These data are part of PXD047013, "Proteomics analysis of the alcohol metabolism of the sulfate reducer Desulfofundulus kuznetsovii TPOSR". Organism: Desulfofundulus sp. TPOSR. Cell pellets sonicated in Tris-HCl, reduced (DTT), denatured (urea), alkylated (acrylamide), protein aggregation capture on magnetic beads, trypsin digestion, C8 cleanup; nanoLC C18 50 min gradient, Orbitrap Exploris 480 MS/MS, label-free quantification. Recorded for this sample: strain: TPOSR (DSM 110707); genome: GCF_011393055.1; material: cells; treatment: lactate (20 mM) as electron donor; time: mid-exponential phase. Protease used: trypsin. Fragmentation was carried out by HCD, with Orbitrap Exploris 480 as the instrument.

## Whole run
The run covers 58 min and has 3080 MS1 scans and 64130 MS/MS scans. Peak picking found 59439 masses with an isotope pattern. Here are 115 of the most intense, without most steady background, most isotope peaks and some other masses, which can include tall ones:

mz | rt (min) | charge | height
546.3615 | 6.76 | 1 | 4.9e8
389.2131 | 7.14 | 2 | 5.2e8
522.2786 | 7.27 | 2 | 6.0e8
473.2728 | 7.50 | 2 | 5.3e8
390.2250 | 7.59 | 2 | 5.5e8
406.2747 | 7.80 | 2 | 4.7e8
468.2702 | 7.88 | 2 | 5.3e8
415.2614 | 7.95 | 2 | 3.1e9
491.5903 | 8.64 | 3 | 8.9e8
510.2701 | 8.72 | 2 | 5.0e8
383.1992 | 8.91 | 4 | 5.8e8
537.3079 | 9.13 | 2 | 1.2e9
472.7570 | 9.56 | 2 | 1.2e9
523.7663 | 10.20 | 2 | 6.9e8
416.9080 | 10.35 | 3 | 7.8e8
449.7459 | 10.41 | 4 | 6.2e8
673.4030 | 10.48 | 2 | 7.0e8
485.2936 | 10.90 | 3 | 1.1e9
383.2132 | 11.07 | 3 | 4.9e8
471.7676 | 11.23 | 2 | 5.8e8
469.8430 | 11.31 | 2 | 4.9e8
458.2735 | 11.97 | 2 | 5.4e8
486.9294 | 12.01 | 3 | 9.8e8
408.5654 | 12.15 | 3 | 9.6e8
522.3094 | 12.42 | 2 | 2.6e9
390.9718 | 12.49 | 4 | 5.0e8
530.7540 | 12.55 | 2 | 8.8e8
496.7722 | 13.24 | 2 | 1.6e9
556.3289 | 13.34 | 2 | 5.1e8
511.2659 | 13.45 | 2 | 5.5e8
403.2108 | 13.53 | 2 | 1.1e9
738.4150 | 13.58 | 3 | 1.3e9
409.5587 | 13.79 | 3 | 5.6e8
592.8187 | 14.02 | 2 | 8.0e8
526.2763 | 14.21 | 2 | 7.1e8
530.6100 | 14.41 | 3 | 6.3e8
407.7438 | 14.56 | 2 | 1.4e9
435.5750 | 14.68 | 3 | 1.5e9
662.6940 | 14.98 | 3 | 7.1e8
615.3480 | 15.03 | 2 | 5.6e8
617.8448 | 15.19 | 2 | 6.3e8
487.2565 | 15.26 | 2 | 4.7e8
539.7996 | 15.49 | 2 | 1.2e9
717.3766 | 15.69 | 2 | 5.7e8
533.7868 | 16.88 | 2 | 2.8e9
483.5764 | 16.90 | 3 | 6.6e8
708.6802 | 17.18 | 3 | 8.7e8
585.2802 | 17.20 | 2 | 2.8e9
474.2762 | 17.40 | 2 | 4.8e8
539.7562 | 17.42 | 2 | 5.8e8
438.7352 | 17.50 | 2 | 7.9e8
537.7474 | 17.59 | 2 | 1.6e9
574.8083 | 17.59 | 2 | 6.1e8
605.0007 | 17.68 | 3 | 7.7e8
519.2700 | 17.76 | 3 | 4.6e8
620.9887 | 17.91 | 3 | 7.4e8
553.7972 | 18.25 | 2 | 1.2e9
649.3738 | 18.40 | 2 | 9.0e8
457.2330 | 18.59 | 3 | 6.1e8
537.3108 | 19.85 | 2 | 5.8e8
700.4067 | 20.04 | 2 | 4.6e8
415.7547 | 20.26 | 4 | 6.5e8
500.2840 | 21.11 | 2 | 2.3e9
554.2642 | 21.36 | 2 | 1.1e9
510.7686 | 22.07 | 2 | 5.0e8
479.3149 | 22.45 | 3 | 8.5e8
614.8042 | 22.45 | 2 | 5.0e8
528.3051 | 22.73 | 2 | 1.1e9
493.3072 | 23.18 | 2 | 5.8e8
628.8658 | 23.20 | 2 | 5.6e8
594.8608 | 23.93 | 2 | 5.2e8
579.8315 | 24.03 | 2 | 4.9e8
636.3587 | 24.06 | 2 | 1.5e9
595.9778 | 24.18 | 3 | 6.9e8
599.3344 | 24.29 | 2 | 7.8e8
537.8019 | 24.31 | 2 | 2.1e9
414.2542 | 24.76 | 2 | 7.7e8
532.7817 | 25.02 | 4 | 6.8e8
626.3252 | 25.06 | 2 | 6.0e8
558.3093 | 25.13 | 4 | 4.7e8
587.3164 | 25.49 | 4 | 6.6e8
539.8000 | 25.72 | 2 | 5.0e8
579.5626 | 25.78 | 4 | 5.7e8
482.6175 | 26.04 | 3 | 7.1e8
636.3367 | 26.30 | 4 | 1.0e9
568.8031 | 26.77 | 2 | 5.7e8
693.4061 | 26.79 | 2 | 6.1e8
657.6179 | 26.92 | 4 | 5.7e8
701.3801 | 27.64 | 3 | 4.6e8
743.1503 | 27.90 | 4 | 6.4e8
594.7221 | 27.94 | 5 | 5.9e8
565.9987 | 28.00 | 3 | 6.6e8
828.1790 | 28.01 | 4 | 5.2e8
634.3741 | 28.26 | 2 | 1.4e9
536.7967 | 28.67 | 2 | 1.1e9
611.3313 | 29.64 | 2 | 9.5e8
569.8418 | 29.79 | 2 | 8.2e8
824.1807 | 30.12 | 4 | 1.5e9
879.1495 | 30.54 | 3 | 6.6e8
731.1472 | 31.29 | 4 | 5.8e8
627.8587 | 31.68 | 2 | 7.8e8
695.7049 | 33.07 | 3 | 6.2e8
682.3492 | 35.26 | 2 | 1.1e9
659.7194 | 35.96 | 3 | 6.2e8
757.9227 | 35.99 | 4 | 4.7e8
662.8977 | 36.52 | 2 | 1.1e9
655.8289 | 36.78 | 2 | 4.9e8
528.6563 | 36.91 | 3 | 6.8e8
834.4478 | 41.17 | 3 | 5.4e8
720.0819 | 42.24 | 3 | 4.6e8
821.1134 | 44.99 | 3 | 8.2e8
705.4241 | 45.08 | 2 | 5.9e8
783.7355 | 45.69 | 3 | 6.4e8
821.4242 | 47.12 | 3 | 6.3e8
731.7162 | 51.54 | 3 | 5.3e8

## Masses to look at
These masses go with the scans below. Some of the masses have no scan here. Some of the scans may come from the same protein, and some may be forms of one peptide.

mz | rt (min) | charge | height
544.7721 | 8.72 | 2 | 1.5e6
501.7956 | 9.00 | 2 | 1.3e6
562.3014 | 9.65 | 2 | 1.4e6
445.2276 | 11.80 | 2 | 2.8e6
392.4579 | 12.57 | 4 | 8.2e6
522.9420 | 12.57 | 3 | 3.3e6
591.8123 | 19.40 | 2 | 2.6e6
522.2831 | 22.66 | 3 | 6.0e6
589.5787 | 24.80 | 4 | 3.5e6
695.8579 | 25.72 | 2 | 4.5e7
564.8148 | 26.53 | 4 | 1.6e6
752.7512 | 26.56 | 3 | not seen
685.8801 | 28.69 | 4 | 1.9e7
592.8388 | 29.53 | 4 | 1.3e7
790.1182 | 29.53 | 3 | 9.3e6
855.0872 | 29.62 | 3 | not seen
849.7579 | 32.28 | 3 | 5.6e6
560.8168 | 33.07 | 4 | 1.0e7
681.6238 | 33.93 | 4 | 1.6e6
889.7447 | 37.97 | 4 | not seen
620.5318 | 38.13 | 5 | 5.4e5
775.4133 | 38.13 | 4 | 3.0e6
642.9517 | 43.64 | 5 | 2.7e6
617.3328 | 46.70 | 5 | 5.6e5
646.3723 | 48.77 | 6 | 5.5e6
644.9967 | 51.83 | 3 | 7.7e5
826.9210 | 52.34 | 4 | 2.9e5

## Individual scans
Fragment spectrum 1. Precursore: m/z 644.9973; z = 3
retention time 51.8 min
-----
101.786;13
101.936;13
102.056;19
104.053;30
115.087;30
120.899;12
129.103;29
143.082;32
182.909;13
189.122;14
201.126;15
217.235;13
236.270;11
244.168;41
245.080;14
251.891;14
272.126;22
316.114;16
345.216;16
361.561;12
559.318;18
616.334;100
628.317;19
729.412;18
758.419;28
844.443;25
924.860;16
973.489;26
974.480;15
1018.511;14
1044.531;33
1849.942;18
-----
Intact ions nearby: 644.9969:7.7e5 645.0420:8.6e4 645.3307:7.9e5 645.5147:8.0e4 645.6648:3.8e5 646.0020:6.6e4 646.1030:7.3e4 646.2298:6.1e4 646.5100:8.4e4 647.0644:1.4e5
Annotated peaks: 244.168 [y2 +PK], 345.216 [y3 +T], 559.318 [y5 +VD], 616.334 [y6 +G], 729.412 [y7 +L], 844.443 [y8 +D], 973.489 [y9 +E], 1044.531 [y10 +A], 143.082 [b2 +AA], 272.126 [b3 +E], 758.419 [b7], 129.103 [y1-H2O], 115.087 [a2], 245.080 [int(ED)], 316.114 [int(AED)], 102.056 [imm E], 104.053 [imm M]
Rank 1: AAELLM[Oxidation]LMAEDLGVDTPK
Conf.: 95%
Source protein: Carbon monoxide dehydrogenase (SAMN02745219_00981, A0A1M6DNC7, Desulfofundulus thermosubterraneus)

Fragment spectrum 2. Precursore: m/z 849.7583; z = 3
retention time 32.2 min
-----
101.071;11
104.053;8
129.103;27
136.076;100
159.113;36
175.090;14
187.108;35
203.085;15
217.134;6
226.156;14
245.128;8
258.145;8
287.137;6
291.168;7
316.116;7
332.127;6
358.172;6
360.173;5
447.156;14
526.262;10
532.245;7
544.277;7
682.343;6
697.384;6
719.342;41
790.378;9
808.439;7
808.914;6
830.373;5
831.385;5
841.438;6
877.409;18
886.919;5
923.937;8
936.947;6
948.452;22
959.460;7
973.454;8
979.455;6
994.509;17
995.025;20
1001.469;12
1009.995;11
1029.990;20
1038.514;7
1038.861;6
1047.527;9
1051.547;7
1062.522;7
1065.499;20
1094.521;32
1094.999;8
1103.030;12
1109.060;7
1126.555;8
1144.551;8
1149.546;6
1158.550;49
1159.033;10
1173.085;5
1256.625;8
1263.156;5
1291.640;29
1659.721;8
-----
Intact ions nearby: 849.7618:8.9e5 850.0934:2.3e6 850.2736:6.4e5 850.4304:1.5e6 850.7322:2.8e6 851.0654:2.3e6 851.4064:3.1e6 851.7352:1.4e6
Annotated peaks: 291.168 [y3 +SGK], 719.342 [y7], 360.173 [y7++], 790.378 [y8 +A], 877.409 [y9 +S], 948.452 [y10 +A], 1047.527 [y11 +V], 1291.640 [y13 +PF], 808.439 [y16++ +PKV], 994.509 [y20++], 1173.085 [y23++ +EDL], 203.085 [b2 +MA], 332.127 [b3 +E], 447.156 [b4 +D], 1256.625 [b12], 129.103 [y1-H2O], 187.108 [y2-NH3], 175.090 [a2], 258.145 [int(VAS)], 316.116 [int(AED)], 104.053 [imm M]
Rank 1: MAEDLGVDTPKVPFVASAPEAMSGK
Conf.: 99%
Source protein: Carbon monoxide dehydrogenase (SAMN02745219_00981, A0A1M6DNC7, Desulfofundulus thermosubterraneus)

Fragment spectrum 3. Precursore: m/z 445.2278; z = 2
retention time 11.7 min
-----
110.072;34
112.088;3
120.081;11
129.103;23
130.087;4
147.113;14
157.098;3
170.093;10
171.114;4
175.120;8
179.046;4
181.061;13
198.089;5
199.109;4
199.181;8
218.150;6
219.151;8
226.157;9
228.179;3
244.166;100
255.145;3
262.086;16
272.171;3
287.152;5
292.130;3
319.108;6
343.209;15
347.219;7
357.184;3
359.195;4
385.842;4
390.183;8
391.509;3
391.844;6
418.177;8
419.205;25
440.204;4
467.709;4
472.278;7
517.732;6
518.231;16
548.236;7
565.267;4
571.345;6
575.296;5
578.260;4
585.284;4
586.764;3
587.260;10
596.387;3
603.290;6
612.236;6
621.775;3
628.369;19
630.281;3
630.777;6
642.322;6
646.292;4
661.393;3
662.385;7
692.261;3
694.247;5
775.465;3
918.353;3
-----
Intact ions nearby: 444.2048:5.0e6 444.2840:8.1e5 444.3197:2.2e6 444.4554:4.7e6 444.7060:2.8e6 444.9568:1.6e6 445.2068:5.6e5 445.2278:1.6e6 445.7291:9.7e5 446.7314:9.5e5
Annotated peaks: 147.113 [y1 +K], 244.166 [y2 +P], 359.195 [y3 +D], 472.278 [y4 +L], 571.345 [y5 +V], 628.369 [y6 +G], 262.086 [b2 +NM[Oxidation]], 319.108 [b3 +G], 418.177 [b4 +V], 646.292 [b6 +LD], 129.103 [y1-H2O], 130.087 [y1-NH3], 226.157 [y2-H2O], 198.089 [b2-CH4SO], 390.183 [a4]
Rank 1: NM[Oxidation]GVLDPK
Conf.: 99%
Source protein: Carbon monoxide dehydrogenase (SAMN02745219_00981, A0A1M6DNC7, Desulfofundulus thermosubterraneus)

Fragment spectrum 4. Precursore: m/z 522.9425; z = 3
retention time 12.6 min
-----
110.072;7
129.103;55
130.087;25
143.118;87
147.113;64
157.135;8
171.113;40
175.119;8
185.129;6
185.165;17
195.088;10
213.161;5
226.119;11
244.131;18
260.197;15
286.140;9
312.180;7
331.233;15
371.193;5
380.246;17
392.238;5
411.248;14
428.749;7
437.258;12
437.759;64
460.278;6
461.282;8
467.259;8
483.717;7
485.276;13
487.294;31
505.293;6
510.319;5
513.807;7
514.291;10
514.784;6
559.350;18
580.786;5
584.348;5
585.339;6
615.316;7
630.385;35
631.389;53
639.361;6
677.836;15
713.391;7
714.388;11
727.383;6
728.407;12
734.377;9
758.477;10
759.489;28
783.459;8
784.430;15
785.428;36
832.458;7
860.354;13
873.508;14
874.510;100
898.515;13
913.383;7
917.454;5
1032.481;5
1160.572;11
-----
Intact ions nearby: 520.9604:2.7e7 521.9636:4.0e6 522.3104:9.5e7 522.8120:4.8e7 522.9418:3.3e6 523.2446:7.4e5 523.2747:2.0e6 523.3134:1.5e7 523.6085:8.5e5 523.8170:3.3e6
Annotated peaks: 175.119 [y1 +R], 312.180 [y2 +H], 411.248 [y3 +V], 510.319 [y4 +V], 639.361 [y5 +E], 917.454 [y7 +YD], 1032.481 [y8 +D], 1160.572 [y9 +K], 580.786 [y9++], 677.836 [y11++ +GH], 734.377 [y12++ +L], 213.161 [b2 +VL], 185.165 [a2], 110.072 [imm H]
Rank 1: VLGHKDYDEVVHR
Conf.: 90%
Source protein: Glutamate 5-kinase (proB, A0A1M6FHX1, Desulfofundulus thermosubterraneus)
Apparently also in the isolation window: AVDKAVEAIK [z=2] - 147.113 [y1], 171.113 [b2], 260.197 [y2], 286.140 [b3], 460.278 [y4], 485.276 [b5], 559.350 [y5], 584.348 [b6], 630.385 [y6], 713.391 [b7], 758.477 [y7], 784.430 [b8], 873.508 [y8]

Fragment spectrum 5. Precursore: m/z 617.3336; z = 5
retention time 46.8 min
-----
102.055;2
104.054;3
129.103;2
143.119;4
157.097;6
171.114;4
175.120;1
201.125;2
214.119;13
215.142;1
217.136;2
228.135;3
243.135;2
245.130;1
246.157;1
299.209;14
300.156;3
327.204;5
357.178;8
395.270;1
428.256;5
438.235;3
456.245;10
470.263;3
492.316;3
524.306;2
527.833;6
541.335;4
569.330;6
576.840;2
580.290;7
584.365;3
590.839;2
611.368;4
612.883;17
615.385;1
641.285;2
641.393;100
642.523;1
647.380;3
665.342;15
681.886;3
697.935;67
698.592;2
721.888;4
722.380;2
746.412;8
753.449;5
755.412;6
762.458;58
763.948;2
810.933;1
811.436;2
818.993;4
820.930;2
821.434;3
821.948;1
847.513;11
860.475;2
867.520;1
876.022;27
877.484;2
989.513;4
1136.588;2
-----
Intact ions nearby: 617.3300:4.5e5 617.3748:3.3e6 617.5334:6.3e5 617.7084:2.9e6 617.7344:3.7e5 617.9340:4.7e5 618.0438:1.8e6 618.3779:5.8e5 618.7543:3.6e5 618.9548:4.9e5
Annotated peaks: 175.120 [y1 +R], 246.157 [y2 +A], 580.290 [y10++], 665.342 [y12++ +VA], 721.888 [y13++ +I], 214.119 [b2 +VN], 327.204 [b3 +I], 590.839 [b11++], 647.380 [b12++ +L], 755.412 [b14++ +SE], 820.930 [b15++ +M], 877.484 [b16++ +I], 681.886 [b13-H2O++], 746.412 [b14-H2O++], 299.209 [a3], 102.055 [imm E], 104.054 [imm M], 821.434 [b15++ isotope]
Rank 1: VNIVVHGHNPLLSEMIVAAARELEDEAR
Conf.: 90%
Source protein: Carbon monoxide dehydrogenase (SAMN02745219_00981, A0A1M6DNC7, Desulfofundulus thermosubterraneus)

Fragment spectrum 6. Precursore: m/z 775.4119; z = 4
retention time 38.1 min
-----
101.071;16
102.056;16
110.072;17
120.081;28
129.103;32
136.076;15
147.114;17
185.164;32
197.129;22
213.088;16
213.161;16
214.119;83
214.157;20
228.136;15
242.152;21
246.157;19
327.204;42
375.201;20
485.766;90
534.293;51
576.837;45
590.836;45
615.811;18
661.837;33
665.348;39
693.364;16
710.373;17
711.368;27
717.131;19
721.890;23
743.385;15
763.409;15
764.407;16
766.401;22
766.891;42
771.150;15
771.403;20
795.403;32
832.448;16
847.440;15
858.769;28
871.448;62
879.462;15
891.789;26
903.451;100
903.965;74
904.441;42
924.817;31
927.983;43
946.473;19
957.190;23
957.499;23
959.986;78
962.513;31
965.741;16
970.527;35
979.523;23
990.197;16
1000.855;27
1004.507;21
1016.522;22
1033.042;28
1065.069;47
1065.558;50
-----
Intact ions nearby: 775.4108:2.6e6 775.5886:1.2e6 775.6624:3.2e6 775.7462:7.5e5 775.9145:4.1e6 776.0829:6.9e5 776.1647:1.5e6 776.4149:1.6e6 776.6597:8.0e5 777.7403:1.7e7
Relative to scan 5, the neutral mass is about 15.99 Da heavier. The peaks in common include that scan's b2, b3, b11++, y2, y12++ and y13++.
Annotated peaks: 246.157 [y2 +AR], 375.201 [y3 +E], 615.811 [y11++], 665.348 [y12++ +V], 721.890 [y13++ +I], 795.403 [y14++ +M[Oxidation]], 903.451 [y16++ +SE], 959.986 [y17++ +L], 1016.522 [y18++ +L], 1065.069 [y19++ +P], 710.373 [y19+++], 858.769 [y23+++], 891.789 [y24+++ +V], 924.817 [y25+++ +V], 962.513 [y26+++ +I], 214.119 [b2 +VN], 327.204 [b3 +I], 970.527 [b9], 485.766 [b9++], 534.293 [b10++ +P], 590.836 [b11++ +L], 763.409 [y14-CH4SO++], 871.448 [y16-CH4SO++], 927.983 [y17-CH4SO++], 1033.042 [b20-NH3++], 771.150 [p-NH3++++], 185.164 [int(IV-CO)], 213.161 [int(IV)], 228.136 [int(NI)], 242.152 [int(VAA)], 102.056 [imm E], 110.072 [imm H], 771.403 [p-NH3++++ isotope]
Rank 1: VNIVVHGHNPLLSEM[Oxidation]IVAAARELEDEAR
Conf.: 99%
Source protein: Carbon monoxide dehydrogenase (SAMN02745219_00981, A0A1M6DNC7, Desulfofundulus thermosubterraneus)

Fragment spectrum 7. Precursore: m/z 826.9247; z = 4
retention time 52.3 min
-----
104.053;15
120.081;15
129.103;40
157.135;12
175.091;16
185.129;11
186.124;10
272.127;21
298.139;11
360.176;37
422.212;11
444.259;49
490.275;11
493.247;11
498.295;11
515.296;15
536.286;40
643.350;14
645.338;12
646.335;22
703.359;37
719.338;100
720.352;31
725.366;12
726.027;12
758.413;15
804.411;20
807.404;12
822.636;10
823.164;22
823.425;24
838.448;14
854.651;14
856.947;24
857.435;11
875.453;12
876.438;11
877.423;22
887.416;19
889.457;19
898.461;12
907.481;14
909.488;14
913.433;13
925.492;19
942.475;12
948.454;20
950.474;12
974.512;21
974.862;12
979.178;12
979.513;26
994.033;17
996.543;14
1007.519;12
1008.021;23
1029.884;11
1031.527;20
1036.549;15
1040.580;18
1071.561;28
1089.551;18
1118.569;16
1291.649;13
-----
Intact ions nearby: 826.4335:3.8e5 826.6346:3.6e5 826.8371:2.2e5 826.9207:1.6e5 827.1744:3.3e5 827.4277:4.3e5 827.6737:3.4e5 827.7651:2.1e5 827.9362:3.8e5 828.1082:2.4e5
Relative to scan 2, this peptide measures about 757.42 Da heavier. The peaks in common include scan 2's y7, y7++, y9, y10 and y13. Moved by the same mass: scan 2's b3 to 1089.551 (b10 here).
Annotated peaks: 422.212 [y4], 493.247 [y5 +A], 719.338 [y7 +PE], 360.176 [y7++], 877.423 [y9 +SA], 948.454 [y10 +A], 1291.649 [y13 +PFV], 646.335 [y13++], 272.127 [b3 +AAE], 498.295 [b5 +LL], 645.338 [b6 +M[Oxidation]], 758.413 [b7 +L], 889.457 [b8 +M], 1089.551 [b10 +AE], 1007.519 [b19++], 129.103 [y1-H2O], 186.124 [y2-H2O], 907.481 [y18-H2O++], 942.475 [b9-H2O], 104.053 [imm M], 120.081 [imm F], 1008.021 [b19++ isotope]
Rank 1: AAELLM[Oxidation]LMAEDLGVDTPKVPFVASAPEAMSGK
Conf.: 90%
Source protein: Carbon monoxide dehydrogenase (SAMN02745219_00981, A0A1M6DNC7, Desulfofundulus thermosubterraneus)

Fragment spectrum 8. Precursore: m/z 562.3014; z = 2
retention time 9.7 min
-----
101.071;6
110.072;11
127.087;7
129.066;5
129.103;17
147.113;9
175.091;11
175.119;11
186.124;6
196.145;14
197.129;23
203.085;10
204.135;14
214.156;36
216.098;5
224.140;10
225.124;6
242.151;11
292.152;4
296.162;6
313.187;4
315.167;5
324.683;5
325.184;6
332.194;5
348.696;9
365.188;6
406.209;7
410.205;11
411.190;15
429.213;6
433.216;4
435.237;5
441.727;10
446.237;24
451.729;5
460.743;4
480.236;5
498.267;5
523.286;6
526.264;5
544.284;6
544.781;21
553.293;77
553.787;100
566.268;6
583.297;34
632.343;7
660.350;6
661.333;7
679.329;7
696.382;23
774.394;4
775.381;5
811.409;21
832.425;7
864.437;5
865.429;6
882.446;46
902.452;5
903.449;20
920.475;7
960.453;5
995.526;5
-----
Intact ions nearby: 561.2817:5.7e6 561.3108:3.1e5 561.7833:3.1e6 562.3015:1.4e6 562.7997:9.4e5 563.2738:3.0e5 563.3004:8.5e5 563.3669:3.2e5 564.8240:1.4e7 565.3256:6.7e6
Annotated peaks: 147.113 [y1 +K], 204.135 [y2 +G], 332.194 [y3 +Q], 446.237 [y4 +N], 583.297 [y5 +H], 292.152 [y5++], 696.382 [y6 +L], 348.696 [y6++], 811.409 [y7 +D], 406.209 [y7++], 882.446 [y8 +A], 441.727 [y8++], 995.526 [y9 +L], 498.267 [y9++], 242.151 [b2 +QL], 313.187 [b3 +A], 129.103 [y1-H2O], 186.124 [y2-H2O], 315.167 [y3-NH3], 429.213 [y4-NH3], 566.268 [y5-NH3], 864.437 [y8-H2O], 865.429 [y8-NH3], 433.216 [y8-NH3++], 224.140 [b2-H2O], 225.124 [b2-NH3], 296.162 [b3-NH3], 410.205 [b4-H2O], 411.190 [b4-NH3], 523.286 [b5-H2O], 660.350 [b6-H2O], 661.333 [b6-NH3], 774.394 [b7-H2O], 775.381 [b7-NH3], 902.452 [b8-H2O], 451.729 [b8-H2O++], 960.453 [b9-NH3], 480.236 [b9-H2O++], 101.071 [a1], 214.156 [a2], 553.293 [p-H2O++], 553.787 [p-NH3++], 110.072 [imm H]
Rank 1: QLADLHNQGK
Conf.: 99%
Source protein: Glutamate 5-kinase (proB, A0A1M6FHX1, Desulfofundulus thermosubterraneus)

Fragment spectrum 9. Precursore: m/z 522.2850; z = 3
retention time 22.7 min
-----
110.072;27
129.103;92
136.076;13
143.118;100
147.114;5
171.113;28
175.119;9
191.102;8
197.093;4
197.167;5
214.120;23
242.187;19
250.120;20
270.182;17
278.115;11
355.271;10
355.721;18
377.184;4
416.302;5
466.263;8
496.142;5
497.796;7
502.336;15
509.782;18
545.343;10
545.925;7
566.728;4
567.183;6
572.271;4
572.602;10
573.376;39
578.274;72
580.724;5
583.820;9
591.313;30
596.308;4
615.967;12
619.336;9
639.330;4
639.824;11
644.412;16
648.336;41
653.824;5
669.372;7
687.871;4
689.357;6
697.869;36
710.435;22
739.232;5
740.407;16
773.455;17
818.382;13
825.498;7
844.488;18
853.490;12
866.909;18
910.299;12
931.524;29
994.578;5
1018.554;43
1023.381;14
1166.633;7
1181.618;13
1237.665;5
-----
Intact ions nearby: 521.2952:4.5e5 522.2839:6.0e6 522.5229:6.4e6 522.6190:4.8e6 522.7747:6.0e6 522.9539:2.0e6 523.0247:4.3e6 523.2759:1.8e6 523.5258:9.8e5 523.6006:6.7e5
Annotated peaks: 147.114 [y1 +K], 416.302 [y3 +RI], 545.343 [y4 +E], 644.412 [y5 +V], 773.455 [y6 +E], 844.488 [y7 +A], 931.524 [y8 +S], 466.263 [y8++], 1018.554 [y9 +S], 509.782 [y9++], 1181.618 [y10 +Y], 591.313 [y10++], 648.336 [y11++ +N], 697.869 [y12++ +V], 171.113 [b2 +GI], 270.182 [b3 +V], 129.103 [y1-H2O], 639.330 [y11-H2O++], 639.824 [y11-NH3++], 689.357 [y12-NH3++], 143.118 [a2], 242.187 [a3], 214.120 [int(VN)], 250.120 [int(NY-CO)], 278.115 [int(NY)], 377.184 [int(VNY)], 136.076 [imm Y]
Rank 1: GIVNYSSAEVERIK
Conf.: 99%
Source protein: Glutamate 5-kinase (proB, A0A1M6FHX1, Desulfofundulus thermosubterraneus)

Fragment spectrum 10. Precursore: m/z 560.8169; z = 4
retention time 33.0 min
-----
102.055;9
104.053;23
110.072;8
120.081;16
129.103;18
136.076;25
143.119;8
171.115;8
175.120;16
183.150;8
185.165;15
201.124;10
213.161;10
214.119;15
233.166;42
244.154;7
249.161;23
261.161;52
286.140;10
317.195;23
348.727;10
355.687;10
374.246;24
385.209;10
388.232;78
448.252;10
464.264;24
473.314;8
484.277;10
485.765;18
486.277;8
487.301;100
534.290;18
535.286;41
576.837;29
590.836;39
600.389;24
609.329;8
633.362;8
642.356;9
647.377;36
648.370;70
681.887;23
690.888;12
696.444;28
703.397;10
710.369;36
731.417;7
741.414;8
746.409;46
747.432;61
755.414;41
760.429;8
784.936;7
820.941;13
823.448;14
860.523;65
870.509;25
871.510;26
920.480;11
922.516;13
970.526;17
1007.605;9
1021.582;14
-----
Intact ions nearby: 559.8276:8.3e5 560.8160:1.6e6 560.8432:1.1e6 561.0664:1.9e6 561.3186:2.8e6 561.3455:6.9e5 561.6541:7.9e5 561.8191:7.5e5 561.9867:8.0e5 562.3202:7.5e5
Compared with scan 5, this peptide measures about 842.39 Da lighter. Shared peaks include that scan's b2, b11++, b12++, b14++, b15++ and y1.
Annotated peaks: 175.120 [y1 +R], 317.195 [y3 +AA], 388.232 [y4 +A], 487.301 [y5 +V], 244.154 [y5++], 600.389 [y6 +I], 731.417 [y7 +M], 214.119 [b2 +VN], 970.526 [b9], 485.765 [b9++], 534.290 [b10++ +P], 590.836 [b11++ +L], 647.377 [b12++ +L], 690.888 [b13++ +S], 755.414 [b14++ +E], 820.941 [b15++ +M], 681.887 [b13-H2O++], 746.409 [b14-H2O++], 102.055 [imm E], 104.053 [imm M], 110.072 [imm H]
Rank 1: VNIVVHGHNPLLSEMIVAAAR
Conf.: 99%
Source protein: Carbon monoxide dehydrogenase (SAMN02745219_00981, A0A1M6DNC7, Desulfofundulus thermosubterraneus)

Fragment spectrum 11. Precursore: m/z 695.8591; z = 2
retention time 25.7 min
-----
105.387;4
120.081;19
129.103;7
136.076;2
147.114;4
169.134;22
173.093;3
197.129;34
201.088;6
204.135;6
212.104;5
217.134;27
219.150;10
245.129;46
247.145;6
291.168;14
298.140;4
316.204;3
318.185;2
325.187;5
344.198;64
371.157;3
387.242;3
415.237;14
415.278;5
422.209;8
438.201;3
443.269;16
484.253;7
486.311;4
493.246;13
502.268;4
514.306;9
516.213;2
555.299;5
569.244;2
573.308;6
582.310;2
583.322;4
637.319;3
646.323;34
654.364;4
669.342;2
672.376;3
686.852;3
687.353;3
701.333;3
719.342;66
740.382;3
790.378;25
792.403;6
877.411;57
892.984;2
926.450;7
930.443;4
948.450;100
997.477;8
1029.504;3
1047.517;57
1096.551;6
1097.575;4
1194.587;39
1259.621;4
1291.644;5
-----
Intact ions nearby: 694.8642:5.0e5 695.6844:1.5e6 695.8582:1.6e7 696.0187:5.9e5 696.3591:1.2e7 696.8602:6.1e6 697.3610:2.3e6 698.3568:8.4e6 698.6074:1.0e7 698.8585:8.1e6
Compared with scan 2, the neutral mass is about 1156.55 Da lighter. The peaks in common include scan 2's y3, y7, y8, y9, y10, y11 and y13.
Annotated peaks: 147.114 [y1 +K], 204.135 [y2 +G], 291.168 [y3 +S], 422.209 [y4 +M], 493.246 [y5 +A], 719.342 [y7 +PE], 790.378 [y8 +A], 877.411 [y9 +S], 948.450 [y10 +A], 1047.517 [y11 +V], 1194.587 [y12 +F], 1291.644 [y13 +P], 646.323 [y13++], 197.129 [b2 +VP], 344.198 [b3 +F], 443.269 [b4 +V], 514.306 [b5 +A], 672.376 [b7 +SA], 129.103 [y1-H2O], 701.333 [y7-H2O], 930.443 [y10-H2O], 1029.504 [y11-H2O], 637.319 [y13-H2O++], 583.322 [b6-H2O], 654.364 [b7-H2O], 169.134 [a2], 316.204 [a3], 486.311 [a5], 686.852 [p-H2O++], 173.093 [int(EA-CO)], 201.088 [int(EA)], 217.134 [int(PF-CO)], 219.150 [int(FV-CO)], 245.129 [int(PF)], 247.145 [int(FV)], 298.140 [int(APE)], 318.185 [int(FVA)], 415.237 [int(PFVA)], 502.268 [int(PFVAS)], 516.213 [int(PEAMS)], 573.308 [int(PFVASA)], 120.081 [imm F], 687.353 [p-H2O++ isotope]
Rank 1: VPFVASAPEAMSGK
Conf.: 99%
Source protein: Carbon monoxide dehydrogenase (SAMN02745219_00981, A0A1M6DNC7, Desulfofundulus thermosubterraneus)

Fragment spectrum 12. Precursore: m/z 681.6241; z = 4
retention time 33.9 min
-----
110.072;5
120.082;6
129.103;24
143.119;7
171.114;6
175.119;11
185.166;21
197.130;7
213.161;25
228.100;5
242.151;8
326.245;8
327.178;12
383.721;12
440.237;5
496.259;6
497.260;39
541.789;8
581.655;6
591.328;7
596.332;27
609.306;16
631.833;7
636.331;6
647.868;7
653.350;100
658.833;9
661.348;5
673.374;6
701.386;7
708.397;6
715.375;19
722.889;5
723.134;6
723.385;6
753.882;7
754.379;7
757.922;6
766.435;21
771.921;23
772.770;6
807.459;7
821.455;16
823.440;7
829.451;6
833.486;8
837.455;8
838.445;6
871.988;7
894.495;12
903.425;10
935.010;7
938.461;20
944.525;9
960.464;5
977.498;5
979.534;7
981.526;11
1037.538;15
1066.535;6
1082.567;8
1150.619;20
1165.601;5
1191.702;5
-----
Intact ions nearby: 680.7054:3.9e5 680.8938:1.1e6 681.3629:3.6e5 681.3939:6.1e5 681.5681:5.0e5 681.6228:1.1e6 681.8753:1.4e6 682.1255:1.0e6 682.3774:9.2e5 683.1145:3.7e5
Annotated peaks: 175.119 [y1 +R], 440.237 [y3 +QH], 497.260 [y4 +G], 596.332 [y5 +V], 653.350 [y6 +G], 327.178 [y6++], 766.435 [y7 +I], 383.721 [y7++], 894.495 [y9 +GA], 981.526 [y10 +S], 1082.567 [y11 +T], 541.789 [y11++], 591.328 [y12++ +V], 647.868 [y13++ +L], 903.425 [b8], 960.464 [b9 +G], 609.306 [b11++ +KE], 658.833 [b12++ +V], 715.375 [b13++ +L], 771.921 [b14++ +L], 821.455 [b15++ +V], 871.988 [b16++ +T], 581.655 [b16+++], 979.534 [b19++ +SGA], 636.331 [y6-NH3], 935.010 [b18-H2O++], 197.130 [a2], 143.119 [int(IG-CO)], 171.114 [int(IG)], 185.166 [int(VL-CO)], 213.161 [int(VL)], 242.151 [int(GAI)], 326.245 [int(VLL)], 110.072 [imm H]
Rank 1: [Gln->pyro-Glu]-QLADLHNQGKEVLLVTSGAIGVGQHR
Conf.: 99%
Source protein: Glutamate 5-kinase (proB, A0A1M6FHX1, Desulfofundulus thermosubterraneus)

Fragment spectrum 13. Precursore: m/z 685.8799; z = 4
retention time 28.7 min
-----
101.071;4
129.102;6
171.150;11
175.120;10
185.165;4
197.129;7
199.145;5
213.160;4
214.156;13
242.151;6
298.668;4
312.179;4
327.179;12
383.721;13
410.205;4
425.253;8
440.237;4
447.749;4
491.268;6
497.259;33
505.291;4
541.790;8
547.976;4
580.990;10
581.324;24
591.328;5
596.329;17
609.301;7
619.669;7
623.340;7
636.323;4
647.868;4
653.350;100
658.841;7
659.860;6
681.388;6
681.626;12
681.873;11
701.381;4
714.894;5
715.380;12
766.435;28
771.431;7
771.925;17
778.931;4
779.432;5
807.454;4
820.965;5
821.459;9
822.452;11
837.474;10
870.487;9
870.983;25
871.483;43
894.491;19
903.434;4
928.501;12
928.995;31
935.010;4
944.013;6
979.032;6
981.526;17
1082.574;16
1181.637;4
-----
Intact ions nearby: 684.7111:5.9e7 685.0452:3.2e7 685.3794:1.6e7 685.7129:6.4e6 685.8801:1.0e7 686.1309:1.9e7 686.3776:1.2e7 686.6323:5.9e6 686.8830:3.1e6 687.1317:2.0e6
Against scan 12, the neutral mass is about 17.02 Da heavier. Shared peaks include that scan's y7, y7++, y9, y10, y11, y11++, y12++ and y13++.
Annotated peaks: 175.120 [y1 +R], 312.179 [y2 +H], 440.237 [y3 +Q], 497.259 [y4 +G], 596.329 [y5 +V], 298.668 [y5++], 653.350 [y6 +G], 327.179 [y6++], 766.435 [y7 +I], 383.721 [y7++], 837.474 [y8 +A], 894.491 [y9 +G], 447.749 [y9++], 981.526 [y10 +S], 491.268 [y10++], 1082.574 [y11 +T], 541.790 [y11++], 1181.637 [y12 +V], 591.328 [y12++], 647.868 [y13++ +L], 871.483 [y25+++], 242.151 [b2 +QL], 636.323 [y6-NH3], 410.205 [b4-H2O], 903.434 [b8-NH3], 609.301 [b11-NH3++], 658.841 [b12-NH3++], 715.380 [b13-NH3++], 771.431 [b14-H2O++], 771.925 [b14-NH3++], 820.965 [b15-H2O++], 821.459 [b15-NH3++], 944.013 [b18-NH3++], 979.032 [b19-H2O++], 101.071 [a1], 214.156 [a2], 681.626 [p-NH3++++], 185.165 [int(VL-CO)], 213.160 [int(VL)], 681.873 [p-NH3++++ isotope]
Rank 1: QLADLHNQGKEVLLVTSGAIGVGQHR
Conf.: 99%
Source protein: Glutamate 5-kinase (proB, A0A1M6FHX1, Desulfofundulus thermosubterraneus)

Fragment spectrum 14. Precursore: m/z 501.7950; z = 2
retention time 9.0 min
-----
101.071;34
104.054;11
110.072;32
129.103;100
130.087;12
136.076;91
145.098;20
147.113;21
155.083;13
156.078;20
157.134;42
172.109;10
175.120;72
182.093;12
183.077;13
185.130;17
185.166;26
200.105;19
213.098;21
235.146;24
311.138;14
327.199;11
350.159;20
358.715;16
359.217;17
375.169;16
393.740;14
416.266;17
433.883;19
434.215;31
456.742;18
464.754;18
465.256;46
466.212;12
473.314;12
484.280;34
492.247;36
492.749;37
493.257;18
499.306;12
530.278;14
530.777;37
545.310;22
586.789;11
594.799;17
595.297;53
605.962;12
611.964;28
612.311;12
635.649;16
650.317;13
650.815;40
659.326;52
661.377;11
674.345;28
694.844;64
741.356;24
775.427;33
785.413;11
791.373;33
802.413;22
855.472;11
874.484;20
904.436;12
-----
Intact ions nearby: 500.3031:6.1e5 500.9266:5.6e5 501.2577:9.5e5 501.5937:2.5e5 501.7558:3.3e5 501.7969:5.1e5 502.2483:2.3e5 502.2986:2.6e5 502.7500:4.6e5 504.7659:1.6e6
Annotated peaks: 156.078 [y1 +H], 213.098 [y2 +G], 350.159 [y3 +H], 661.377 [y6 +IVV], 775.427 [y7 +N], 874.484 [y8 +V], 110.072 [imm H]
Rank 1: KVNIVVHGH
Conf.: 70%
Source protein: Carbon monoxide dehydrogenase (SAMN02745219_00981, A0A1M6DNC7, Desulfofundulus thermosubterraneus), if the peptide is right

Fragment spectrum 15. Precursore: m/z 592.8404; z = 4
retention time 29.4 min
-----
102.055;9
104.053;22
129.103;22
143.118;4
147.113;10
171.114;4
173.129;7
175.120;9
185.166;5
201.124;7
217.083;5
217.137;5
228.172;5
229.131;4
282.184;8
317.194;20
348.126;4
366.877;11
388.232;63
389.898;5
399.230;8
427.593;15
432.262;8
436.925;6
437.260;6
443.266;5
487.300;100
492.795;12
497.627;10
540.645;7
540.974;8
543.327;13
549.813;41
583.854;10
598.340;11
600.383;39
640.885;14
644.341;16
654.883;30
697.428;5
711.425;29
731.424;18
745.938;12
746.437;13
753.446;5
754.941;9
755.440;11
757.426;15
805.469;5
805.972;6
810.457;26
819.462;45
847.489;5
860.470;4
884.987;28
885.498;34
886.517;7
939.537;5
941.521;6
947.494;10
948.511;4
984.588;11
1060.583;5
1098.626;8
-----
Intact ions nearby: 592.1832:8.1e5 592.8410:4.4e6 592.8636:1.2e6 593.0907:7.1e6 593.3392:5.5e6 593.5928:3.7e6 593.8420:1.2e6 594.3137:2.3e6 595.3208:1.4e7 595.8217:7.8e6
Relative to scan 10, the neutral mass is about 128.09 Da heavier. The peaks in common include scan 10's y1, y3, y4, y5, y6 and y7. Moved by the same mass, divided by the ion's charge: that scan's b9 to 1098.626 (b10 here), b9++ to 549.813 (b10++ here), b10++ to 598.340 (b11++ here), b11++ to 654.883 (b12++ here), b12++ to 711.425 (b13++ here).
Annotated peaks: 175.120 [y1 +R], 317.194 [y3 +AA], 388.232 [y4 +A], 487.300 [y5 +V], 600.383 [y6 +I], 731.424 [y7 +M], 860.470 [y8 +E], 947.494 [y9 +S], 1060.583 [y10 +L], 228.172 [b2 +KV], 492.795 [b9++], 1098.626 [b10 +N], 549.813 [b10++], 366.877 [b10+++], 598.340 [b11++ +P], 399.230 [b11+++], 654.883 [b12++ +L], 436.925 [b12+++], 711.425 [b13++ +L], 754.941 [b14++ +S], 819.462 [b15++ +E], 884.987 [b16++ +M], 941.521 [b17++ +I], 229.131 [y2-NH3], 745.938 [b14-H2O++], 810.457 [b15-H2O++], 143.118 [int(VA-CO)], 171.114 [int(VA)], 173.129 [int(LS-CO)], 201.124 [int(LS)], 217.083 [int(SE)], 348.126 [int(SEM)], 102.055 [imm E], 104.053 [imm M], 437.260 [b12+++ isotope], 746.437 [b14-H2O++ isotope], 755.440 [b14++ isotope]
Rank 1: KVNIVVHGHNPLLSEMIVAAAR
Conf.: 99%
Source protein: Carbon monoxide dehydrogenase (SAMN02745219_00981, A0A1M6DNC7, Desulfofundulus thermosubterraneus)

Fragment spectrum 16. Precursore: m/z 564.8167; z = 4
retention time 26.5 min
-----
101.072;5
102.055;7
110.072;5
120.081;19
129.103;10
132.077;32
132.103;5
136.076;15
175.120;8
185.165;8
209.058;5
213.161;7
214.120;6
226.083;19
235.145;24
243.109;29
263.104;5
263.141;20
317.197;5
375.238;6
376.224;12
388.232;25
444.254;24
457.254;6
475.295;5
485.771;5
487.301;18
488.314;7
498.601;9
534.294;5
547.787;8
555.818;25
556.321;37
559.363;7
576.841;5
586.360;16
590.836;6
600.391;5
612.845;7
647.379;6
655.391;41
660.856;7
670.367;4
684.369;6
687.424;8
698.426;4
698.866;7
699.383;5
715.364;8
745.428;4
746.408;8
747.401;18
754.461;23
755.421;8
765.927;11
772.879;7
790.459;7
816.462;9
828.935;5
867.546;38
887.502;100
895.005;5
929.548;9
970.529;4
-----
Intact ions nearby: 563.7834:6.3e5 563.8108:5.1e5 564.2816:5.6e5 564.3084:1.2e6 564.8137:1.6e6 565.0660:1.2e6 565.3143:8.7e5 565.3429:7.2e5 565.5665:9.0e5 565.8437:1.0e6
Relative to scan 10, the neutral mass is about 16.00 Da heavier. Shared peaks include that scan's b11++, b12++, b14++, y1, y3, y4, y5 and y6. Moved by the same mass, divided by the ion's charge: that scan's b15++ to 828.935.
Annotated peaks: 175.120 [y1 +R], 317.197 [y3 +AA], 388.232 [y4 +A], 487.301 [y5 +V], 600.391 [y6 +I], 214.120 [b2 +VN], 970.529 [b9], 485.771 [b9++], 534.294 [b10++ +P], 590.836 [b11++ +L], 647.379 [b12++ +L], 755.421 [b14++ +SE], 828.935 [b15++ +M[Oxidation]], 746.408 [b14-H2O++], 102.055 [imm E], 110.072 [imm H]
Rank 1: VNIVVHGHNPLLSEM[Oxidation]IVAAAR
Conf.: 90%
Source protein: Carbon monoxide dehydrogenase (SAMN02745219_00981, A0A1M6DNC7, Desulfofundulus thermosubterraneus)

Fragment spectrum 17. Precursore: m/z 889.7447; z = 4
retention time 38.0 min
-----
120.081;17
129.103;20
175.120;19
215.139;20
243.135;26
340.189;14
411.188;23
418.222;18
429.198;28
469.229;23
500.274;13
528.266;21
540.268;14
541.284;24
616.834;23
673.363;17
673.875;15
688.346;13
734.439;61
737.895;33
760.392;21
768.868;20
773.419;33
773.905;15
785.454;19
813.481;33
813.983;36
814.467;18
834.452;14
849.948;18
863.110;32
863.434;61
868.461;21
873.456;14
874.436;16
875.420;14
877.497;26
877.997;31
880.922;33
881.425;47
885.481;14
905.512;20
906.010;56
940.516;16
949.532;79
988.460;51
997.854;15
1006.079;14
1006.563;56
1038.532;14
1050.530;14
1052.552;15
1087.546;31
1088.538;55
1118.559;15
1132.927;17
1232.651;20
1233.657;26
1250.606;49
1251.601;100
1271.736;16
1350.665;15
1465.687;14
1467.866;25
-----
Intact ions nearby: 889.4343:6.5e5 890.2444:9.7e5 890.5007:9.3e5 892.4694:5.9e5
Annotated peaks: 175.120 [y1 +R], 1271.736 [y13], 1467.866 [y15 +PV], 734.439 [y15++], 813.481 [y17++ +GT], 877.497 [y19++ +GA], 906.010 [y20++ +G], 949.532 [y21++ +S], 1006.079 [y22++ +L], 905.512 [b8], 1006.563 [b9 +T], 1232.651 [b11 +PE], 616.834 [b11++], 673.363 [b12++ +L], 737.895 [b13++ +E], 773.419 [b14++ +A], 873.456 [b16++ +LS], 940.516 [y21-H2O++], 885.481 [p-NH3++++], 340.189 [int(PEL)], 469.229 [int(PELE)], 540.268 [int(PELEA)], 813.983 [y17++ isotope], 877.997 [y19++ isotope], 1233.657 [b11 isotope]
Rank 1: LIAEVHEITPELEALSGGAGTPVGTGGIVTKLQAAR
Conf.: 90%
Source protein: Glutamate 5-kinase (proB, A0A1M6FHX1, Desulfofundulus thermosubterraneus)

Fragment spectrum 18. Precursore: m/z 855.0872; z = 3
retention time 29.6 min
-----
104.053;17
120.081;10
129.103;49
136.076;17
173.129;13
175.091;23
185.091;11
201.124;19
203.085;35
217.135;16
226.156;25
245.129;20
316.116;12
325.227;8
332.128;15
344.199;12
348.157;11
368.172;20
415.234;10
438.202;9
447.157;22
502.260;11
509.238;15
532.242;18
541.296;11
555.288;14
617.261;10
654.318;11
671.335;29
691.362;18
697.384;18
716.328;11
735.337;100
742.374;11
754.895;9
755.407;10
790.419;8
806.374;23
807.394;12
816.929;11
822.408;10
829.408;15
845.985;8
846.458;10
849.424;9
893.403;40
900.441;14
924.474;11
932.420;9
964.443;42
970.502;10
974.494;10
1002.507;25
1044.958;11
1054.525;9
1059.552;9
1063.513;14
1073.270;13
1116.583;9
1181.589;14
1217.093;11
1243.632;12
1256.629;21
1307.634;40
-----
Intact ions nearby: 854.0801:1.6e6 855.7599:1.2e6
Compared with scan 2, this peptide measures about 15.99 Da heavier. The peaks in common include that scan's b2, b3, b4 and b12. Shifted by that mass, divided by the ion's charge: scan 2's y7 to 735.337, y7++ to 368.172, y8 to 806.374, y9 to 893.403, y10 to 964.443.
Annotated peaks: 438.202 [y4], 509.238 [y5 +A], 735.337 [y7 +PE], 368.172 [y7++], 806.374 [y8 +A], 893.403 [y9 +S], 964.443 [y10 +A], 1063.513 [y11 +V], 1307.634 [y13 +PF], 654.318 [y13++], 924.474 [y18++], 1002.507 [y20++ +GV], 203.085 [b2 +MA], 332.128 [b3 +E], 447.157 [b4 +D], 617.261 [b6 +LG], 716.328 [b7 +V], 1256.629 [b12], 129.103 [y1-H2O], 671.335 [y7-CH4SO], 742.374 [y8-CH4SO], 829.408 [y9-CH4SO], 900.441 [y10-CH4SO], 1243.632 [y13-CH4SO], 1054.525 [b21-H2O++], 175.091 [a2], 217.135 [int(PF-CO)], 226.156 [int(PK)], 245.129 [int(PF)], 316.116 [int(AED)], 325.227 [int(PKV)], 344.199 [int(VPF)], 415.234 [int(PFVA)], 104.053 [imm M], 120.081 [imm F]
Rank 1: MAEDLGVDTPKVPFVASAPEAM[Oxidation]SGK
Conf.: 99%
Source protein: Carbon monoxide dehydrogenase (SAMN02745219_00981, A0A1M6DNC7, Desulfofundulus thermosubterraneus)

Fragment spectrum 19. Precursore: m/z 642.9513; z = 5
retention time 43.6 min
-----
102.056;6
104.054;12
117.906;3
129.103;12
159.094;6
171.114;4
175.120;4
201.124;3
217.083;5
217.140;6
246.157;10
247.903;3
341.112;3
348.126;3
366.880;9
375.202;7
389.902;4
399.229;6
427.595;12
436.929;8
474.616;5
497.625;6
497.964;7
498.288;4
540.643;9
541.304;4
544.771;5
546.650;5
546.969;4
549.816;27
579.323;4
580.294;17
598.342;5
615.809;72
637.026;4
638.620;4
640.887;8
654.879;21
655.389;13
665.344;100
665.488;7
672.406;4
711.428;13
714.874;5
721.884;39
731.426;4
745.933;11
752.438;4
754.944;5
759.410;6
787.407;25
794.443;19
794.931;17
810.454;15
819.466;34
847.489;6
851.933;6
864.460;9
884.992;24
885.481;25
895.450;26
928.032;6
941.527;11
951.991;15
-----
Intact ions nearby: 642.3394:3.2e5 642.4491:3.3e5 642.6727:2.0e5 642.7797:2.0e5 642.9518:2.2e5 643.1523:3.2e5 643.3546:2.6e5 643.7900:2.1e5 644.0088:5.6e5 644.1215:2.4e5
Relative to scan 5, this peptide measures about 128.09 Da heavier. Shared peaks include scan 5's y1, y2, y10++, y12++ and y13++. Shifted by that mass, divided by the ion's charge: that scan's b11++ to 654.879 (b12++ here), b12++ to 711.428 (b13++ here), b14++ to 819.466 (b15++ here), b15++ to 884.992 (b16++ here), b16++ to 941.527 (b17++ here).
Annotated peaks: 175.120 [y1 +R], 246.157 [y2 +A], 375.202 [y3 +E], 544.771 [y9++], 580.294 [y10++ +A], 615.809 [y11++ +A], 665.344 [y12++ +V], 721.884 [y13++ +I], 787.407 [y14++ +M], 851.933 [y15++ +E], 895.450 [y16++ +S], 951.991 [y17++ +L], 549.816 [b10++], 366.880 [b10+++], 598.342 [b11++ +P], 399.229 [b11+++], 654.879 [b12++ +L], 436.929 [b12+++], 711.428 [b13++ +L], 474.616 [b13+++], 754.944 [b14++ +S], 819.466 [b15++ +E], 546.650 [b15+++], 884.992 [b16++ +M], 941.527 [b17++ +I], 541.304 [b10-NH3++], 745.933 [b14-H2O++], 810.454 [b15-H2O++], 171.114 [int(VA)], 201.124 [int(LS)], 217.083 [int(SE)], 348.126 [int(SEM)], 102.056 [imm E], 104.054 [imm M]
Rank 1: KVNIVVHGHNPLLSEMIVAAARELEDEAR
Conf.: 99%
Source protein: Carbon monoxide dehydrogenase (SAMN02745219_00981, A0A1M6DNC7, Desulfofundulus thermosubterraneus)

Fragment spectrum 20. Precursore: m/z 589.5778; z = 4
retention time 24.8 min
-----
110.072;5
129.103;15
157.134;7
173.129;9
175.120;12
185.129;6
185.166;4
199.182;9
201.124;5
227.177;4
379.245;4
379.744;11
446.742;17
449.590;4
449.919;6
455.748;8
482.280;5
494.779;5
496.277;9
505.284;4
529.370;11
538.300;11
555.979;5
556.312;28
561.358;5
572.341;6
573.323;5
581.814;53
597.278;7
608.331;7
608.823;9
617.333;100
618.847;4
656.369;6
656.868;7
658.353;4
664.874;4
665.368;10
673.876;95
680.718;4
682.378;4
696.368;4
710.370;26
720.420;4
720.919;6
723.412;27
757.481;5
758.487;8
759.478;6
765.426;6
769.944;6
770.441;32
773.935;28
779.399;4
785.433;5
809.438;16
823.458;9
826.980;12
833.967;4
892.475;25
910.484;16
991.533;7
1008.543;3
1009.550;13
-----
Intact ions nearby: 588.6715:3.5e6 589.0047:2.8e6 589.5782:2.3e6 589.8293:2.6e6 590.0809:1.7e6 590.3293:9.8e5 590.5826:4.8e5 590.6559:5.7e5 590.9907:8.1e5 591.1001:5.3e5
Annotated peaks: 175.120 [y1 +R], 494.779 [y8++], 538.300 [y9++ +S], 581.814 [y10++ +S], 617.333 [y11++ +A], 673.876 [y12++ +L], 449.590 [y12+++], 723.412 [y13++ +V], 773.935 [y14++ +T], 185.129 [b2 +IA], 597.278 [b6], 710.370 [b7 +I], 809.438 [b8 +V], 910.484 [b9 +T], 455.748 [b9++], 1009.550 [b10 +V], 505.284 [b10++], 608.331 [y11-H2O++], 608.823 [y11-NH3++], 664.874 [y12-H2O++], 665.368 [y12-NH3++], 765.426 [y14-NH3++], 892.475 [b9-H2O], 446.742 [b9-H2O++], 496.277 [b10-H2O++], 157.134 [a2], 682.378 [a7], 173.129 [int(VT-CO)], 201.124 [int(VT)], 110.072 [imm H]
Rank 1: IAM[Oxidation]HAGIVTVLASSSEKDVVRR
Conf.: 99%
Source protein: Glutamate 5-kinase (proB, A0A1M6FHX1, Desulfofundulus thermosubterraneus)

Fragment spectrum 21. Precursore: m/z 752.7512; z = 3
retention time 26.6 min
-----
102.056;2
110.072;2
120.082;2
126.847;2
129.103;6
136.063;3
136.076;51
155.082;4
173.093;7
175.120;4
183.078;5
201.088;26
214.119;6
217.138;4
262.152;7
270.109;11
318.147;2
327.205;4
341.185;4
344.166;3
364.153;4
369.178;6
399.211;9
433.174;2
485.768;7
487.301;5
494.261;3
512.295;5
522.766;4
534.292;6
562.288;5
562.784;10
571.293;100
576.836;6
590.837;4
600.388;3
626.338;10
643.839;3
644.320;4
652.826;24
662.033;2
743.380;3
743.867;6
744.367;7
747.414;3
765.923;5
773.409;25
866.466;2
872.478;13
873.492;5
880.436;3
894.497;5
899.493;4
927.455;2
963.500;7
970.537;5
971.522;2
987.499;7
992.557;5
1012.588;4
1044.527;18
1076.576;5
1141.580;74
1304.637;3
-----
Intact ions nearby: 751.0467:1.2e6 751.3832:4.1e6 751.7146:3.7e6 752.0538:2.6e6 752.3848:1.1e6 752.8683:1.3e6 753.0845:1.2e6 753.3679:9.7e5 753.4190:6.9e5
The same neutral mass as scan 16, at another charge and at about the same time. Recurring here: that scan's b2, b9, b9++, b10++, b11++, y1, y5 and y6.
Annotated peaks: 175.120 [y1 +R], 487.301 [y5], 600.388 [y6 +I], 747.414 [y7 +M[Oxidation]], 963.500 [y9 +SE], 1076.576 [y10 +L], 866.466 [y16++], 214.119 [b2 +VN], 327.205 [b3 +I], 970.537 [b9], 485.768 [b9++], 534.292 [b10++ +P], 590.837 [b11++ +L], 1012.588 [y10-CH4SO], 102.056 [imm E], 110.072 [imm H]
Rank 1: VNIVVHGHNPLLSEM[Oxidation]IVAAAR
Conf.: 90%
Source protein: Carbon monoxide dehydrogenase (SAMN02745219_00981, A0A1M6DNC7, Desulfofundulus thermosubterraneus)
Apparently also in the isolation window: EAYPGDVFNLHSR [z=2] - 201.088 [b2], 262.152 [y2], 364.153 [b3], 399.211 [y3], 512.295 [y4], 626.338 [y5], 773.409 [y6], 872.478 [y7], 1044.527 [y9], 1141.580 [y10]

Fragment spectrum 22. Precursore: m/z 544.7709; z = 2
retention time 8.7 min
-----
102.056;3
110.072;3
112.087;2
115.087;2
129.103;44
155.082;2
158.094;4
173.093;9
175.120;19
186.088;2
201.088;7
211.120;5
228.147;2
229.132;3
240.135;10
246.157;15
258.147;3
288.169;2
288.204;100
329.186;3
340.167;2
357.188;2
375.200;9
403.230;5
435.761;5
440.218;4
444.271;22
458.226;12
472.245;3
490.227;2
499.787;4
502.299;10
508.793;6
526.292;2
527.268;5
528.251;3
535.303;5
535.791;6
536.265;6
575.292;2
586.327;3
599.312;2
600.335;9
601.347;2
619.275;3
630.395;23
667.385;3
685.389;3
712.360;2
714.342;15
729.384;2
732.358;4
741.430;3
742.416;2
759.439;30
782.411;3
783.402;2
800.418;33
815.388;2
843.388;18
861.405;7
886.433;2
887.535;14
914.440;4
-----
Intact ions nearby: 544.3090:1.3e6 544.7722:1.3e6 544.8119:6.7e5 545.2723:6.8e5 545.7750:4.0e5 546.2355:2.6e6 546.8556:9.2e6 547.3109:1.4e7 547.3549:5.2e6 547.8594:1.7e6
Relative to scan 19, the neutral mass is about 2122.19 Da lighter. The peaks in common include that scan's y1, y2 and y3.
Annotated peaks: 175.120 [y1 +R], 246.157 [y2 +A], 375.200 [y3 +E], 490.227 [y4 +D], 619.275 [y5 +E], 732.358 [y6 +L], 861.405 [y7 +E], 228.147 [b2 +AR], 357.188 [b3 +E], 599.312 [b5 +LE], 714.342 [b6 +D], 843.388 [b7 +E], 158.094 [y1-NH3], 229.132 [y2-NH3], 211.120 [b2-NH3], 340.167 [b3-NH3], 815.388 [a7], 536.265 [p-NH3++], 102.056 [imm E], 112.087 [imm R-NH3]
Rank 1: ARELEDEAR
Conf.: 99%
Source protein: Carbon monoxide dehydrogenase (SAMN02745219_00981, A0A1M6DNC7, Desulfofundulus thermosubterraneus)

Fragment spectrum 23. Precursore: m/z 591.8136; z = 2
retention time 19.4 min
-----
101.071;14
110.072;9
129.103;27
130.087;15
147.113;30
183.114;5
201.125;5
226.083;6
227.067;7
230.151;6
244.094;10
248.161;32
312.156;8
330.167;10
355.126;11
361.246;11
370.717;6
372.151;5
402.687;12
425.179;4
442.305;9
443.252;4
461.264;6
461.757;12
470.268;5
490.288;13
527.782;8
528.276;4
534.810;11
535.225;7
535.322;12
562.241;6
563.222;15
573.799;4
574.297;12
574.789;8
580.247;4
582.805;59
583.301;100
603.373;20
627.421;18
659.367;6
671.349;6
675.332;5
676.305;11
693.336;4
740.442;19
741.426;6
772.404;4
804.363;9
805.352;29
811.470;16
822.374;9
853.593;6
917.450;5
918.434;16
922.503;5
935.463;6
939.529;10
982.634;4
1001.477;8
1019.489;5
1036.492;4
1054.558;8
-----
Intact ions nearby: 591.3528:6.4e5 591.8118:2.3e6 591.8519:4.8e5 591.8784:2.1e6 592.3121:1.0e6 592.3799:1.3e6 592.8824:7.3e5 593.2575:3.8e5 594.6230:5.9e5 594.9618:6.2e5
Annotated peaks: 147.113 [y1 +K], 248.161 [y2 +T], 361.246 [y3 +I], 490.288 [y4 +E], 603.373 [y5 +L], 370.717 [y6++ +H], 811.470 [y7 +A], 939.529 [y8 +Q], 470.268 [y8++], 1054.558 [y9 +D], 527.782 [y9++], 244.094 [b2 +QD], 372.151 [b3 +Q], 580.247 [b5 +AH], 693.336 [b6 +L], 822.374 [b7 +E], 935.463 [b8 +I], 129.103 [y1-H2O], 130.087 [y1-NH3], 230.151 [y2-H2O], 922.503 [y8-NH3], 461.264 [y8-H2O++], 461.757 [y8-NH3++], 226.083 [b2-H2O], 227.067 [b2-NH3], 355.126 [b3-NH3], 425.179 [b4-H2O], 562.241 [b5-H2O], 563.222 [b5-NH3], 676.305 [b6-NH3], 804.363 [b7-H2O], 805.352 [b7-NH3], 402.687 [b7-H2O++], 917.450 [b8-H2O], 918.434 [b8-NH3], 1019.489 [b9-NH3], 101.071 [a1], 582.805 [p-H2O++], 583.301 [p-NH3++], 110.072 [imm H]
Rank 1: QDQAHLEITK
Conf.: 99%
Source protein: Carbon monoxide dehydrogenase (SAMN02745219_00981, A0A1M6DNC7, Desulfofundulus thermosubterraneus)

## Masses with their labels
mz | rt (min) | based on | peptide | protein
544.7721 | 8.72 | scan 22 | ARELEDEAR | Carbon monoxide dehydrogenase (A0A1M6DNC7)
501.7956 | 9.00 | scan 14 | KVNIVVHGH (uncertain) | Carbon monoxide dehydrogenase (A0A1M6DNC7), if the peptide is right
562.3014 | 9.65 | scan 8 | QLADLHNQGK | proB
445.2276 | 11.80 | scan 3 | NM[Oxidation]GVLDPK | Carbon monoxide dehydrogenase (A0A1M6DNC7)
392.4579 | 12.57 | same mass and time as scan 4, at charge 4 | VLGHKDYDEVVHR | proB
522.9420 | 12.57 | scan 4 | VLGHKDYDEVVHR | proB
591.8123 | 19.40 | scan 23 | QDQAHLEITK | Carbon monoxide dehydrogenase (A0A1M6DNC7)
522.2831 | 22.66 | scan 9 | GIVNYSSAEVERIK | proB
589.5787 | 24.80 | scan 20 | IAM[Oxidation]HAGIVTVLASSSEKDVVRR | proB
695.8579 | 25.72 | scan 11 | VPFVASAPEAMSGK | Carbon monoxide dehydrogenase (A0A1M6DNC7)
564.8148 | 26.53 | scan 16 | VNIVVHGHNPLLSEM[Oxidation]IVAAAR | Carbon monoxide dehydrogenase (A0A1M6DNC7)
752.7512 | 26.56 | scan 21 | VNIVVHGHNPLLSEM[Oxidation]IVAAAR | Carbon monoxide dehydrogenase (A0A1M6DNC7)
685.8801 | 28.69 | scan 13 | QLADLHNQGKEVLLVTSGAIGVGQHR | proB
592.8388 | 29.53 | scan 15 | KVNIVVHGHNPLLSEMIVAAAR | Carbon monoxide dehydrogenase (A0A1M6DNC7)
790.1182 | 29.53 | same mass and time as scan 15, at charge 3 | KVNIVVHGHNPLLSEMIVAAAR | Carbon monoxide dehydrogenase (A0A1M6DNC7)
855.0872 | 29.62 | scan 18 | MAEDLGVDTPKVPFVASAPEAM[Oxidation]SGK | Carbon monoxide dehydrogenase (A0A1M6DNC7)
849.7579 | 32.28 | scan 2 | MAEDLGVDTPKVPFVASAPEAMSGK | Carbon monoxide dehydrogenase (A0A1M6DNC7)
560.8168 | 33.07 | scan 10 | VNIVVHGHNPLLSEMIVAAAR | Carbon monoxide dehydrogenase (A0A1M6DNC7)
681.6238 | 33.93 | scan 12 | [Gln->pyro-Glu]-QLADLHNQGKEVLLVTSGAIGVGQHR | proB
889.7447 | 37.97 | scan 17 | LIAEVHEITPELEALSGGAGTPVGTGGIVTKLQAAR | proB
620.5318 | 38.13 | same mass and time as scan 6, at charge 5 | VNIVVHGHNPLLSEM[Oxidation]IVAAARELEDEAR | Carbon monoxide dehydrogenase (A0A1M6DNC7)
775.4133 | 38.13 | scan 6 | VNIVVHGHNPLLSEM[Oxidation]IVAAARELEDEAR | Carbon monoxide dehydrogenase (A0A1M6DNC7)
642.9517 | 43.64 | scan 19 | KVNIVVHGHNPLLSEMIVAAARELEDEAR | Carbon monoxide dehydrogenase (A0A1M6DNC7)
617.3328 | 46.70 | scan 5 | VNIVVHGHNPLLSEMIVAAARELEDEAR | Carbon monoxide dehydrogenase (A0A1M6DNC7)
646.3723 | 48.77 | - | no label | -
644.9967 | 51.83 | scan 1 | AAELLM[Oxidation]LMAEDLGVDTPK | Carbon monoxide dehydrogenase (A0A1M6DNC7)
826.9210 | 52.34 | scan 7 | AAELLM[Oxidation]LMAEDLGVDTPKVPFVASAPEAMSGK | Carbon monoxide dehydrogenase (A0A1M6DNC7)

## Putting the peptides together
- Scans 1, 2, 3, 5, 6, 7, 10, 11, 15, 16, 18, 19, 21, 22 and 23: 11 peptides of Carbon monoxide dehydrogenase (SAMN02745219_00981, A0A1M6DNC7, Desulfofundulus thermosubterraneus). These scans cover residues 268-304, 476-485 and 555-586 of its 673 residues. Scan 14 may belong here too.
- Scans 4, 8, 9, 12, 13, 17 and 20: 6 peptides of Glutamate 5-kinase (proB, A0A1M6FHX1, Desulfofundulus thermosubterraneus). These scans cover residues 40-65, 193-250, 332-345 and 355-367 of its 374 residues.